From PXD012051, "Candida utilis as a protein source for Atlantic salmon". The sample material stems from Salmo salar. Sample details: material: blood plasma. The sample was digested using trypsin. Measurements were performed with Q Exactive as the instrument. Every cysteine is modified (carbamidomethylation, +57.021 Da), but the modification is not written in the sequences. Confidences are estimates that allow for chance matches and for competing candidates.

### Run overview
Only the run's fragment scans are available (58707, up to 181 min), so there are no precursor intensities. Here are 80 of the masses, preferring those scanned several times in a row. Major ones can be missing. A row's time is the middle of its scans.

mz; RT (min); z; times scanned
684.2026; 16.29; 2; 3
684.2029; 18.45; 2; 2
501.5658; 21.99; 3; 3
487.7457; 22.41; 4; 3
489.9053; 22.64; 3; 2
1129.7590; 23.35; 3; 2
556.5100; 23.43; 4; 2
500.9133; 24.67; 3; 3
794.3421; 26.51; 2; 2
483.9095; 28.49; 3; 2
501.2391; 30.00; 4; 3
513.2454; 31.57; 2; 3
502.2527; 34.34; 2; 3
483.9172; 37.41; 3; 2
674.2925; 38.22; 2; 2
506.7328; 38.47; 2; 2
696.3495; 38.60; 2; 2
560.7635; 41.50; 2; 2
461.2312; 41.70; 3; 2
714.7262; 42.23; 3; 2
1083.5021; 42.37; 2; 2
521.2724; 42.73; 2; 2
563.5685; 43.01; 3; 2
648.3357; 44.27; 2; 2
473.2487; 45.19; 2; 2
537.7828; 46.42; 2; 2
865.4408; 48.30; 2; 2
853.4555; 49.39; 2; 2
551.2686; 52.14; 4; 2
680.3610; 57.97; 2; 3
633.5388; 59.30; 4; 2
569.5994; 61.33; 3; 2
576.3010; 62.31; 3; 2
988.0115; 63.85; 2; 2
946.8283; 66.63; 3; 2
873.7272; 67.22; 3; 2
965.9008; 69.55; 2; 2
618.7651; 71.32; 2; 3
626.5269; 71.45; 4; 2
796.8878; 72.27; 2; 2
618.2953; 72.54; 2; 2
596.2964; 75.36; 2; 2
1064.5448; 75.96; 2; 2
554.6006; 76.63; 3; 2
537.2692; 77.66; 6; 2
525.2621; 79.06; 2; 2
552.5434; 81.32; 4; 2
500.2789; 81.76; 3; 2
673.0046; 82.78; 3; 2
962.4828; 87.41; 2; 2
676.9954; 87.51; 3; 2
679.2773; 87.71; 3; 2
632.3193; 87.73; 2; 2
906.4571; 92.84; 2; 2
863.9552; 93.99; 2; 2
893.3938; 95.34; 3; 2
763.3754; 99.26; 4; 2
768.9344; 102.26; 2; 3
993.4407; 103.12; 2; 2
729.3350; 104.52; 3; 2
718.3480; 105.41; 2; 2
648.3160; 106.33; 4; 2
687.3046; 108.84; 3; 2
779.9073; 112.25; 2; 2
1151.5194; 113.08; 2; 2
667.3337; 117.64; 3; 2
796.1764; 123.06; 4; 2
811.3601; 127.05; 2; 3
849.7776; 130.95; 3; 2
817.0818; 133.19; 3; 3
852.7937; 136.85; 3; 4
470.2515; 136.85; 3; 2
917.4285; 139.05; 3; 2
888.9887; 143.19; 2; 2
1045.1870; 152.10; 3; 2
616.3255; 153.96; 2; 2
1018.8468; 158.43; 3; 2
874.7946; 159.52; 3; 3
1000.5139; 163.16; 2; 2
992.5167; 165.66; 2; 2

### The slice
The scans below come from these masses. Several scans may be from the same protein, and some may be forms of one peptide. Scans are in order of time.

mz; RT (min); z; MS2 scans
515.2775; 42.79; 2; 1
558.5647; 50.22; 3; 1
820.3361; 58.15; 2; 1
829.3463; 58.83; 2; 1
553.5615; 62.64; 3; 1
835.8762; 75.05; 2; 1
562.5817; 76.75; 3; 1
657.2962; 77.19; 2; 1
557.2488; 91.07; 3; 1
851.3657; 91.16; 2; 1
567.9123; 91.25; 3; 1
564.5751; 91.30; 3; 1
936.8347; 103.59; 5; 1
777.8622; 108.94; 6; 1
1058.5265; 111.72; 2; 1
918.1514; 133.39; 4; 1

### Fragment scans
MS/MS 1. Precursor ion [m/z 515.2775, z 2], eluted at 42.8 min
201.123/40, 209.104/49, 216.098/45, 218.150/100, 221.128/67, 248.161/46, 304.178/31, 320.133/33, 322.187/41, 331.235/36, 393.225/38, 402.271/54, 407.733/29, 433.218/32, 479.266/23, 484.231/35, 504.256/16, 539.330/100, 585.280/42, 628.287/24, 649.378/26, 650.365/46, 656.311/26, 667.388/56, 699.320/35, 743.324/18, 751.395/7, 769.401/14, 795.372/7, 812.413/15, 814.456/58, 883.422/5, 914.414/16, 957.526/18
Ions assigned:
201.123  y2-NH3
209.104  int(HA)
216.098  b2
218.150  y2
322.187  int(HAI)
331.235  y3
393.225  int(HAIA)
402.271  y4
407.733  y7++
433.218  b8-H2O++
484.231  int(FQHA)
539.330  y5
628.287  b5
650.365  y6-NH3
667.388  y6
699.320  b6
795.372  b7-NH3
814.456  y7
Leading candidate: (+43.01)-ATFQHAIAK
Estimated probability: 80%
Not ruled out: something unlisted (20%)
Protein: Albumin 2 (alb2, Q03156), if the peptide is right

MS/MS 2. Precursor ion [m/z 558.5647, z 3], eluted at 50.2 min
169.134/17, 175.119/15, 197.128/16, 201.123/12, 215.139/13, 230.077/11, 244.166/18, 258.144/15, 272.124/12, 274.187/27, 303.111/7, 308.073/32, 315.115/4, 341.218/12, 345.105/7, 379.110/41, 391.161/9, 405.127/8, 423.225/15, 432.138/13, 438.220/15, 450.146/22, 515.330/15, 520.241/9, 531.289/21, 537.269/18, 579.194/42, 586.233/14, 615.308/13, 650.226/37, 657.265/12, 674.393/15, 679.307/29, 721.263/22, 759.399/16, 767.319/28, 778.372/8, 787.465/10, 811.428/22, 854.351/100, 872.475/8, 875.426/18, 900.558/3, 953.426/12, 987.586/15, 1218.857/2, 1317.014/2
Ions assigned:
230.077  int(DN)
258.144  y2-H2O
272.124  int(AAE)
303.111  int(CAA)
308.073  b2
345.105  int(DDN)
379.110  b3
391.161  int(NFE)
423.225  y3
432.138  b4-H2O
450.146  b4
520.241  y4-NH3
537.269  y4
579.194  b5
650.226  b6
657.265  b7-CH4SO
721.263  b7
767.319  y6
854.351  y7
953.426  y8
Leading candidate: M(+15.99)CAAEAAVSDDNFEK
Estimated probability: 99%
Protein: Albumin 2 (alb2, Q03156)

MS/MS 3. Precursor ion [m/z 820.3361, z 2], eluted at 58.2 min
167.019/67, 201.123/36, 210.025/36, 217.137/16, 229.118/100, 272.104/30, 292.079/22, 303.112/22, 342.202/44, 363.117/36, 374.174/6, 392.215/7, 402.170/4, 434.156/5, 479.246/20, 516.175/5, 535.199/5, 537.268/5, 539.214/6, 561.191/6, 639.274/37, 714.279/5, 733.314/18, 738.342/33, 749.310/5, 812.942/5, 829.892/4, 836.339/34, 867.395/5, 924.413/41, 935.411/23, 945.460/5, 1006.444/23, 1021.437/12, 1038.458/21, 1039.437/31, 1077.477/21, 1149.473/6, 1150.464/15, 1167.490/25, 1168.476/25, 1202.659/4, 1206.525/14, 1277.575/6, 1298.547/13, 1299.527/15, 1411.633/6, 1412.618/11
Ions assigned:
292.079  b2
303.112  int(CAA)
363.117  b3
434.156  b4
537.268  y4
639.274  y12++
749.310  y6
836.339  y7
935.411  y8
1006.444  y9
1077.477  y10
1206.525  y11
1277.575  y12
Leading candidate: MCAAEAAVSD(-18.01)DNFEK
Estimated probability: 45%
Not ruled out: MCAAEAAVSDD(-18.01)NFEK (45%)
Protein: Albumin 2 (alb2, Q03156)

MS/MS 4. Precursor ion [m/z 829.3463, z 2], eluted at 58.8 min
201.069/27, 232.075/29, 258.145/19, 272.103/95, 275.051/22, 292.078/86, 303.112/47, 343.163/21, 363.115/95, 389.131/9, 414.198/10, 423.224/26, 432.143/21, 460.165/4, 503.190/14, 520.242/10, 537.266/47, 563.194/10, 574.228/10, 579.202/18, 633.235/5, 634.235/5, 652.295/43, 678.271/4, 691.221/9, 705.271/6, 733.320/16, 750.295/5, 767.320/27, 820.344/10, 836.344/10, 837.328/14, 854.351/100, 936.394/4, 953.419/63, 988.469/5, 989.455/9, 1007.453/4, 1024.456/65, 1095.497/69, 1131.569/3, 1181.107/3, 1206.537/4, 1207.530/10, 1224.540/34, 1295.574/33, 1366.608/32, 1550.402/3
Against scan 2, this peptide measures about 15.99 Da lighter. The peaks in common include scan 2's y3, y4, y6, y7 and y8. Moved by the same mass: that scan's b2 to 292.078, b3 to 363.115, b5 to 563.194, b6 to 634.235, b7 to 705.271.
Ions assigned:
232.075  int(CA)
258.145  y2-H2O
292.078  b2
303.112  int(CAA)
343.163  int(AAEA)
363.115  b3
423.224  y3
520.242  y4-NH3
537.266  y4
563.194  b5
634.235  b6
652.295  y5
705.271  b7
750.295  y6-NH3
767.320  y6
820.344  p-H2O++
836.344  y7-H2O
837.328  y7-NH3
854.351  y7
936.394  y8-NH3
953.419  y8
1024.456  y9
1095.497  y10
1206.537  y11-H2O
1224.540  y11
1295.574  y12
1366.608  y13
Leading candidate: MCAAEAAVSDDNFEK
Estimated probability: 99%
Protein: Albumin 2 (alb2, Q03156)

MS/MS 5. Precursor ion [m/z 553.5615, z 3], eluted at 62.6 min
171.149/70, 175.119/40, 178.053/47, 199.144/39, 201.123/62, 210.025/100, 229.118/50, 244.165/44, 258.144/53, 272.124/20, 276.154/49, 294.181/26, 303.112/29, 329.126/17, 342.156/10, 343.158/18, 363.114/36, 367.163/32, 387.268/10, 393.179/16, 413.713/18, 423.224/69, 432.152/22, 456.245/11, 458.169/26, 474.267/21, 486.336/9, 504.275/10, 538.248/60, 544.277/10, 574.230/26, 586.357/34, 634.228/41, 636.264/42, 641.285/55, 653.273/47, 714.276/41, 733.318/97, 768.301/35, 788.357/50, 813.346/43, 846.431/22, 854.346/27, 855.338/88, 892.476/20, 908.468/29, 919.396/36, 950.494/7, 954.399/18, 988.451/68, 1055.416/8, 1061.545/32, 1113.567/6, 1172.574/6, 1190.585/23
Compared with scan 4, this peptide measures about 0.98 Da heavier. The peaks in common include that scan's b3, b6 and y3. Shifted by that mass: that scan's y4 to 538.248, y5 to 653.273, y6 to 768.301, y7 to 855.338, y8 to 954.399.
Ions assigned:
258.144  y2-H2O
272.124  int(AAE)
276.154  y2
303.112  int(CAA)
343.158  int(AAEA)
363.114  b3
423.224  y3
432.152  int(CAAE)
538.248  y4
634.228  b6
653.273  y5
768.301  y6
855.338  y7
954.399  y8
Leading candidate: MCAAEAAVSDDN(+0.98)FEK
Estimated probability: 99%
Protein: Albumin 2 (alb2, Q03156)

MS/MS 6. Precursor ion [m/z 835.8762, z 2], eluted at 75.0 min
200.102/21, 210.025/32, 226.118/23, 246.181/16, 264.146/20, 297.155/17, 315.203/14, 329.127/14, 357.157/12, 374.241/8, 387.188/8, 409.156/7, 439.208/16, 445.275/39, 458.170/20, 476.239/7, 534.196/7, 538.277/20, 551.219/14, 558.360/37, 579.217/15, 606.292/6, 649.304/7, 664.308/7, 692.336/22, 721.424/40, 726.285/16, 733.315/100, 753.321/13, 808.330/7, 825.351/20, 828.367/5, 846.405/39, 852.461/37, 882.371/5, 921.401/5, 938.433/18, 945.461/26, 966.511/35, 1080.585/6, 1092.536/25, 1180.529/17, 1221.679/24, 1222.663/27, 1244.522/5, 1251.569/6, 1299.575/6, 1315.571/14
Ions assigned: -
Leading candidate: none found

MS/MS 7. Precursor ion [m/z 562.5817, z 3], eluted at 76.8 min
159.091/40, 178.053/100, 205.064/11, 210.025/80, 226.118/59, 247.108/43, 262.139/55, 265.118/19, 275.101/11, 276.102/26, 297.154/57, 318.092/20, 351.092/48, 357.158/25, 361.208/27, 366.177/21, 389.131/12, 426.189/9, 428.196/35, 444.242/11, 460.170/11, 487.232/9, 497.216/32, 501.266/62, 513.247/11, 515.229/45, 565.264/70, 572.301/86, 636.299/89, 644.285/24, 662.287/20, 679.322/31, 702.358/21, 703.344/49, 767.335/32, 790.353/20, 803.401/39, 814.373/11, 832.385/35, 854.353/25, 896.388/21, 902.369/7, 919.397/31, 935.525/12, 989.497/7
Ions assigned:
262.139  y2
276.102  int(AGM(+15.99))
297.154  int(PQA)
357.158  b3
361.208  y3
428.196  b4
444.242  y4-CH4SO
487.232  a5
497.216  b5-H2O
501.266  y5-CH4SO
515.229  b5
565.264  y5
572.301  y6-CH4SO
636.299  y6
644.285  b6-H2O
662.287  b6
703.344  y7-CH4SO
767.335  y7
790.353  b7
832.385  y8-CH4SO
896.388  y8
902.369  b8-NH3
919.397  b8
Leading candidate: MPQASFQEMAGM(+15.99)VDK
Estimated probability: 98%
Protein: Albumin 2 (alb2, Q03156)

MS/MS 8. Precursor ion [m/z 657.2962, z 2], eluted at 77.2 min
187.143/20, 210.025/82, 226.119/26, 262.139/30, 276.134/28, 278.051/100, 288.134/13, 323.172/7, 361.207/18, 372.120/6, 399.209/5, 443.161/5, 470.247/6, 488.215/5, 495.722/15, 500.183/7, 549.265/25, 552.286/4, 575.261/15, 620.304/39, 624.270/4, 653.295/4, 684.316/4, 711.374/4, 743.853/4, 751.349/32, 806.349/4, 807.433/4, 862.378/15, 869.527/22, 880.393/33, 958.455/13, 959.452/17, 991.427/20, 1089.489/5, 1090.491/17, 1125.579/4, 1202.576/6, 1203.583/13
Ions assigned:
262.139  y2
288.134  b3-H2O
361.207  y3
495.722  y9-H2O++
549.265  y5
620.304  y6
751.349  y7
862.378  y8-H2O
880.393  y8
991.427  y9-NH3
Leading candidate: ASFQEMAGMVDK
Estimated probability: 99%
Protein: Albumin 2 (alb2, Q03156)

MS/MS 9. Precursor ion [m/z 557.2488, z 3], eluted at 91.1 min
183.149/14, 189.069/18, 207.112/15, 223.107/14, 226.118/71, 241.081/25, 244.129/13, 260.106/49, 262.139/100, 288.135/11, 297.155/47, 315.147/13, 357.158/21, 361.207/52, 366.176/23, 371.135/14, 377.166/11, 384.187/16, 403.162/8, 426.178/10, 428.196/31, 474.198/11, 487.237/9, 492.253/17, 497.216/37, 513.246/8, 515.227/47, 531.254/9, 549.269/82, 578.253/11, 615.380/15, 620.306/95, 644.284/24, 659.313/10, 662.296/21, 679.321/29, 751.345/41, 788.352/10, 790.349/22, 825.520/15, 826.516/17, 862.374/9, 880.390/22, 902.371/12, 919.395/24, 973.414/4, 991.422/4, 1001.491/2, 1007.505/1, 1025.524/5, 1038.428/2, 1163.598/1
Compared with scan 7, this peptide measures about 16.00 Da lighter. The peaks in common include that scan's b3, b4, b5, b6, b7, b8, y2 and y3. Shifted by that mass: that scan's y5 to 549.269, y6 to 620.306, y7 to 751.345, y8 to 880.390.
Ions assigned:
189.069  int(GM)
226.118  int(PQ)
244.129  y2-H2O
260.106  int(MAG)
262.139  y2
288.135  int(GMV)
297.155  int(PQA)
357.158  b3
361.207  y3
384.187  int(PQAS)
403.162  int(GMVD)
428.196  b4
492.253  y4
497.216  b5-H2O
515.227  b5
531.254  y5-H2O
549.269  y5
620.306  y6
644.284  b6-H2O
659.313  int(PQASFQ)
662.296  b6
751.345  y7
790.349  b7
862.374  y8-H2O
880.390  y8
902.371  b8-NH3
919.395  b8
991.422  y9-NH3
Leading candidate: MPQASFQEMAGMVDK
Estimated probability: 99%
Protein: Albumin 2 (alb2, Q03156)

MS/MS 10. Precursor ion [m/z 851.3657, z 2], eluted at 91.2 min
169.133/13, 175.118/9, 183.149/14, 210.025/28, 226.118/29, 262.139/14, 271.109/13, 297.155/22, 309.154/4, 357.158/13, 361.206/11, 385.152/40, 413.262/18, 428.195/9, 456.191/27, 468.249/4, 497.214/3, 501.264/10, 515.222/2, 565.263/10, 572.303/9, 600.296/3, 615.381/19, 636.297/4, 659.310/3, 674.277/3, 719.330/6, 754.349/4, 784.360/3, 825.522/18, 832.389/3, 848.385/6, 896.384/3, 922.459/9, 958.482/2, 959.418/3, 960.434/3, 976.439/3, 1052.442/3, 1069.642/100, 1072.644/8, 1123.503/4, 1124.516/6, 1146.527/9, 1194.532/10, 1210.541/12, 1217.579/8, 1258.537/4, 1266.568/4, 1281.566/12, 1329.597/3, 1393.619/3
Compared with scan 7, the neutral mass is about 15.99 Da heavier. Shared peaks include that scan's b3, b4, b5, y2, y3, y5 and y6.
Ions assigned:
262.139  y2
357.158  b3
361.206  y3
428.195  b4
497.214  b5-H2O
501.264  y5-CH4SO
515.222  b5
565.263  y5
572.303  y6-CH4SO
636.297  y6
976.439  y9-CH4SO
1123.503  y10-CH4SO
1210.541  y11-CH4SO
1281.566  y12-CH4SO
Leading candidate: MPQASFQEM(+15.99)AGM(+15.99)VDK
Estimated probability: 85%
Not ruled out: something unlisted (15%)
Protein: Albumin 2 (alb2, Q03156)

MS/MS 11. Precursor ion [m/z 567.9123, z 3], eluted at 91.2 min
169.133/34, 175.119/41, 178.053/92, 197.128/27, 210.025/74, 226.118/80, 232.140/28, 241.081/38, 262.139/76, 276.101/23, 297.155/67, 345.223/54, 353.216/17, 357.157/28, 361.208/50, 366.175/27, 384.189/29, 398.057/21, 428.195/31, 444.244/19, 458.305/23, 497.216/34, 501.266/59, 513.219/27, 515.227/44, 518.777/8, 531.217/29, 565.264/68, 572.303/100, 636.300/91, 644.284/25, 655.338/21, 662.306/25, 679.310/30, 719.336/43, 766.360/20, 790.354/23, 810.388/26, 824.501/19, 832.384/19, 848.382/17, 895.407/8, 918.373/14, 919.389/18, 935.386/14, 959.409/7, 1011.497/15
The same neutral mass as scan 10, in a different charge state and at about the same time. The peaks in common include scan 10's b3, b4, b5, y2, y3, y5 and y6.
Ions assigned:
262.139  y2
276.101  int(M(+15.99)AG)
297.155  int(PQA)
357.157  b3
361.208  y3
384.189  int(PQAS)
428.195  b4
444.244  y4-CH4SO
497.216  b5-H2O
501.266  y5-CH4SO
515.227  b5
565.264  y5
572.303  y6-CH4SO
636.300  y6
644.284  b6-H2O
719.336  y7-CH4SO
790.354  b7
848.382  y8-CH4SO
919.389  b8
Leading candidate: MPQASFQEM(+15.99)AGM(+15.99)VDK
Estimated probability: 99%
Protein: Albumin 2 (alb2, Q03156)

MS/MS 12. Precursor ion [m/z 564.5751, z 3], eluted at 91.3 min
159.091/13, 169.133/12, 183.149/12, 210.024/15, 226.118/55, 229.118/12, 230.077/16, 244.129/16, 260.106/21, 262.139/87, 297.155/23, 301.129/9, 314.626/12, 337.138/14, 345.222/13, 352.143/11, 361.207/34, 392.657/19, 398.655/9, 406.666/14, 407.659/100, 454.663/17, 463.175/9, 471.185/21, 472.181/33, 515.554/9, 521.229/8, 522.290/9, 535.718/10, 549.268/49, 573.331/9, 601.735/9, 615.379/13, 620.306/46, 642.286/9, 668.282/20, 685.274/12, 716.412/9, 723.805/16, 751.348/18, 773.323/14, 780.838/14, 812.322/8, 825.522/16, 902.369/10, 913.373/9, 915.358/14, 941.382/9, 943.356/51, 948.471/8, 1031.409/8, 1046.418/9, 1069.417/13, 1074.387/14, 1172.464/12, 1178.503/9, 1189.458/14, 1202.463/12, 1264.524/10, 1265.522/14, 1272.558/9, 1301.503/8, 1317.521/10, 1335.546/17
Compared with scan 9, the neutral mass is about 21.98 Da heavier. Shared peaks include that scan's y2, y3, y5, y6 and y7. Shifted by that mass: that scan's b8 to 941.382, y8 to 902.369.
Ions assigned:
244.129  y2-H2O
260.106  int(MAG)
262.139  y2
297.155  int(PQA)
361.207  y3
549.268  y5
620.306  y6
668.282  y12++
723.805  y13-NH3++
751.348  y7
773.323  b7-NH3
780.838  y14++
902.369  y8
941.382  b8
1264.524  y11
1265.522  y11 iso1
1335.546  y12
Leading candidate: MPQASFQEMAGMVDK + a sodium ion in place of a proton (+21.982 Da) (site open)
Estimated probability: 90%
Protein: Albumin 2 (alb2, Q03156)

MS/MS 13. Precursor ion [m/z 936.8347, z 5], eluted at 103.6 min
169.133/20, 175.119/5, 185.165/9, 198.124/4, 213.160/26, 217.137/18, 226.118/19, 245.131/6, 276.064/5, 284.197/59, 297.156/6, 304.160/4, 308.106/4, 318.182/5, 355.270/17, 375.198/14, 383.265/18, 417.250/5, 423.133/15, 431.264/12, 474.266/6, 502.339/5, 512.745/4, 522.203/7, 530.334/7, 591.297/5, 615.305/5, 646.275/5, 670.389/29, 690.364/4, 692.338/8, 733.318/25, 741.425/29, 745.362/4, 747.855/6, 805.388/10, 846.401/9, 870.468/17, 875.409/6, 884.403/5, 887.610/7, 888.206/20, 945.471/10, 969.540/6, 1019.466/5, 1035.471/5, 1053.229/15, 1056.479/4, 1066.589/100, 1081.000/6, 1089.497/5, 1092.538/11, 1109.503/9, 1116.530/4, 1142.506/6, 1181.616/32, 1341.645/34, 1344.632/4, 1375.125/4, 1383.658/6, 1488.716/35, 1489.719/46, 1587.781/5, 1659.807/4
Ions assigned:
217.137  a2
245.131  b2
615.305  y10++
692.338  y12++
733.318  y6
747.855  y13-H2O++
846.401  y7
887.610  y38^5
945.471  y8
1092.538  y9
1142.506  y19++
1383.658  y12
Leading candidate: IMPQASFDQLHM(+15.99)VSETVHDVLHACCKDEPGHFVLPCAEEK as its M+2 isotope
Estimated probability: 45%
Not ruled out: something unlisted (55%)
Protein: Albumin 2 (alb2, Q03156), if the peptide is right

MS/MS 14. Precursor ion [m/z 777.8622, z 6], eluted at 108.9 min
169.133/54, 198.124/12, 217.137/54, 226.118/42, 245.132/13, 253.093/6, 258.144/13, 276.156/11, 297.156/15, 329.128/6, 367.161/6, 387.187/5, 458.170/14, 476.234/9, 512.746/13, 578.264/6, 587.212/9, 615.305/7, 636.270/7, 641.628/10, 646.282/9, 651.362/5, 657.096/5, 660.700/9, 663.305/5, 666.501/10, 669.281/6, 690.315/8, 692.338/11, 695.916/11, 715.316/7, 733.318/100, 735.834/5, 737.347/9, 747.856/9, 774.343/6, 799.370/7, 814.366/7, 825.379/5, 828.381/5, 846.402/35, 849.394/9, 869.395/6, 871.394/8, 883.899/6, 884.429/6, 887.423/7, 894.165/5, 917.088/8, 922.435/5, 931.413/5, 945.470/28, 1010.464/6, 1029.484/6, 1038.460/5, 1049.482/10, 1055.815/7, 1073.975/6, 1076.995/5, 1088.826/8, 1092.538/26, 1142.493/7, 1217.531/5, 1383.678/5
Ions assigned:
198.124  int(PQ-CO)
217.137  a2
226.118  int(PQ)
245.132  b2
253.093  int(HD)
258.144  y2-H2O
276.156  y2
297.156  int(PQA)
329.128  int(PCA)
367.161  y6++
387.187  y3-H2O
458.170  int(PCAE)
476.234  y4
587.212  int(PCAEE)
615.305  y10++
636.270  y5
646.282  int(PQASFD)
651.362  int(PGHFVL)
692.338  y12++
715.316  y6-H2O
733.318  y6
747.856  y13-H2O++
814.366  y14++
828.381  y7-H2O
846.402  y7
849.394  b15-NH3++
945.470  y8
1038.460  y17++
1073.975  y18++
1092.538  y9
1142.493  y19++
1383.678  y12
Leading candidate: IMPQASFDQLHMVSETVHDVLHACCKDEPGHFVLPCAEEK
Estimated probability: 90%
Protein: Albumin 2 (alb2, Q03156)

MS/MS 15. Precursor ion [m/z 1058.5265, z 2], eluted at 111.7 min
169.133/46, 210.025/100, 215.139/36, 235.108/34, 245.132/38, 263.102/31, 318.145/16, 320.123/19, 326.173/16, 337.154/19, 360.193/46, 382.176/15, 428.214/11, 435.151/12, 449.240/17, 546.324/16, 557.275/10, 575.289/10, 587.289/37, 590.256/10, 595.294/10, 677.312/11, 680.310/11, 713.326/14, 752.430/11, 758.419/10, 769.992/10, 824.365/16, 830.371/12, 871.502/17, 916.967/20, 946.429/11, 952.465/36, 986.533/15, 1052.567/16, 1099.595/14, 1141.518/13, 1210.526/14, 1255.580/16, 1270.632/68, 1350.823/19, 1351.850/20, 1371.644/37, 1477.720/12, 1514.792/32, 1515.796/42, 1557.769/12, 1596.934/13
Ions assigned:
215.139  a2
326.173  b3-H2O
587.289  y9++
677.312  y11-H2O++
946.429  y7
1270.632  y10
1371.644  y11
1557.769  b13
Leading candidate: ELTITWTPVQPQYYYGR as its M+1 isotope
Estimated probability: 40%
Not ruled out: something unlisted (60%)
Protein: Contactin-1a (LOC106561641, A0A1S3KRP3), if the peptide is right

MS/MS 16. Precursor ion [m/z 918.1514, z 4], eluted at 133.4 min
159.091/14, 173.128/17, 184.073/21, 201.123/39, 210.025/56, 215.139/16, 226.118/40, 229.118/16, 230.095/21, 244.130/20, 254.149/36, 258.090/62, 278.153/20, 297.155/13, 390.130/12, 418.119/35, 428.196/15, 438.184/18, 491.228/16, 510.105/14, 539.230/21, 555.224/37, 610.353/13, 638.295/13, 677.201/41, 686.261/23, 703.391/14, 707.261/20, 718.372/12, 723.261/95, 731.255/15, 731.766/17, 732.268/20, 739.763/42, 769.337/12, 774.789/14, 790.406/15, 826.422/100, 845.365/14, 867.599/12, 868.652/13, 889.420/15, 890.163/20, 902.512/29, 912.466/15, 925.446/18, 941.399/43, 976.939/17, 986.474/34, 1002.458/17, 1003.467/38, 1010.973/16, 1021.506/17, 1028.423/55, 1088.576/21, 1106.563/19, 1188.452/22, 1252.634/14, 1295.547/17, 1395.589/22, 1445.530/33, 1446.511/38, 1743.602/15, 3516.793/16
Ions assigned:
278.153  y2
297.155  int(PQA)
418.119  int(PCC)
428.196  b4
438.184  y3
539.230  y4
638.295  y5
677.201  int(PCCSGD)
723.261  y12++
769.337  y6
941.399  y8
1028.423  y9
1188.452  y10
1445.530  y12
Leading candidate: MPQASFQEM(+15.99)AGMVDKIVATVAPCCSGDMVTCMK as its M+3 isotope
Estimated probability: 35%
Not ruled out: MPQASFQ(+0.98)EM(+15.99)AGMVDKIVATVAPCCSGDMVTCMK as its M+2 isotope (30%); MPQASFQEMAGM(+15.99)VDKIVATVAPCCSGDMVTCMK as its M+3 isotope (25%); something unlisted (10%)
Protein: Albumin 2 (alb2, Q03156)

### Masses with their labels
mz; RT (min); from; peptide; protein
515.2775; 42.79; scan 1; (+43.01)-ATFQHAIAK (uncertain); alb2, if the peptide is right
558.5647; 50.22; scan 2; M(+15.99)CAAEAAVSDDNFEK; alb2
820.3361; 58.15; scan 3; MCAAEAAVSD(-18.01)DNFEK (site uncertain); alb2
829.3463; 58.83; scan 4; MCAAEAAVSDDNFEK; alb2
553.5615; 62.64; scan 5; MCAAEAAVSDDN(+0.98)FEK; alb2
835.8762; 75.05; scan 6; no label; -
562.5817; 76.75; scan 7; MPQASFQEMAGM(+15.99)VDK; alb2
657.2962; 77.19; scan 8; ASFQEMAGMVDK; alb2
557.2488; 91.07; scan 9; MPQASFQEMAGMVDK; alb2
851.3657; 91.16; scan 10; MPQASFQEM(+15.99)AGM(+15.99)VDK; alb2
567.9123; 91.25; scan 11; MPQASFQEM(+15.99)AGM(+15.99)VDK; alb2
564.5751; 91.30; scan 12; MPQASFQEMAGMVDK with a sodium ion in place of a proton (+21.982 Da) (unlocalised); alb2
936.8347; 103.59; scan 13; IMPQASFDQLHM(+15.99)VSETVHDVLHACCKDEPGHFVLPCAEEK as its M+2 isotope (only a guess); alb2, if the peptide is right
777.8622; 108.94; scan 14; IMPQASFDQLHMVSETVHDVLHACCKDEPGHFVLPCAEEK; alb2
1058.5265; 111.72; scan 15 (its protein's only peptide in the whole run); ELTITWTPVQPQYYYGR as its M+1 isotope (only a guess); Contactin-1a (A0A1S3KRP3), if the peptide is right (rests on one peptide)
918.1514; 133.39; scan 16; MPQASFQEM(+15.99)AGMVDKIVATVAPCCSGDMVTCMK as its M+3 isotope (modification uncertain); alb2

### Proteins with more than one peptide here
- Scans 2, 3, 4, 5, 7, 8, 9, 10, 11, 12, 14 and 16: 5 peptides of Albumin 2 (alb2, Q03156). These scans cover residues 241-273, 413-427 and 436-475 of its 608 residues. Scans 1 and 13 may belong here too.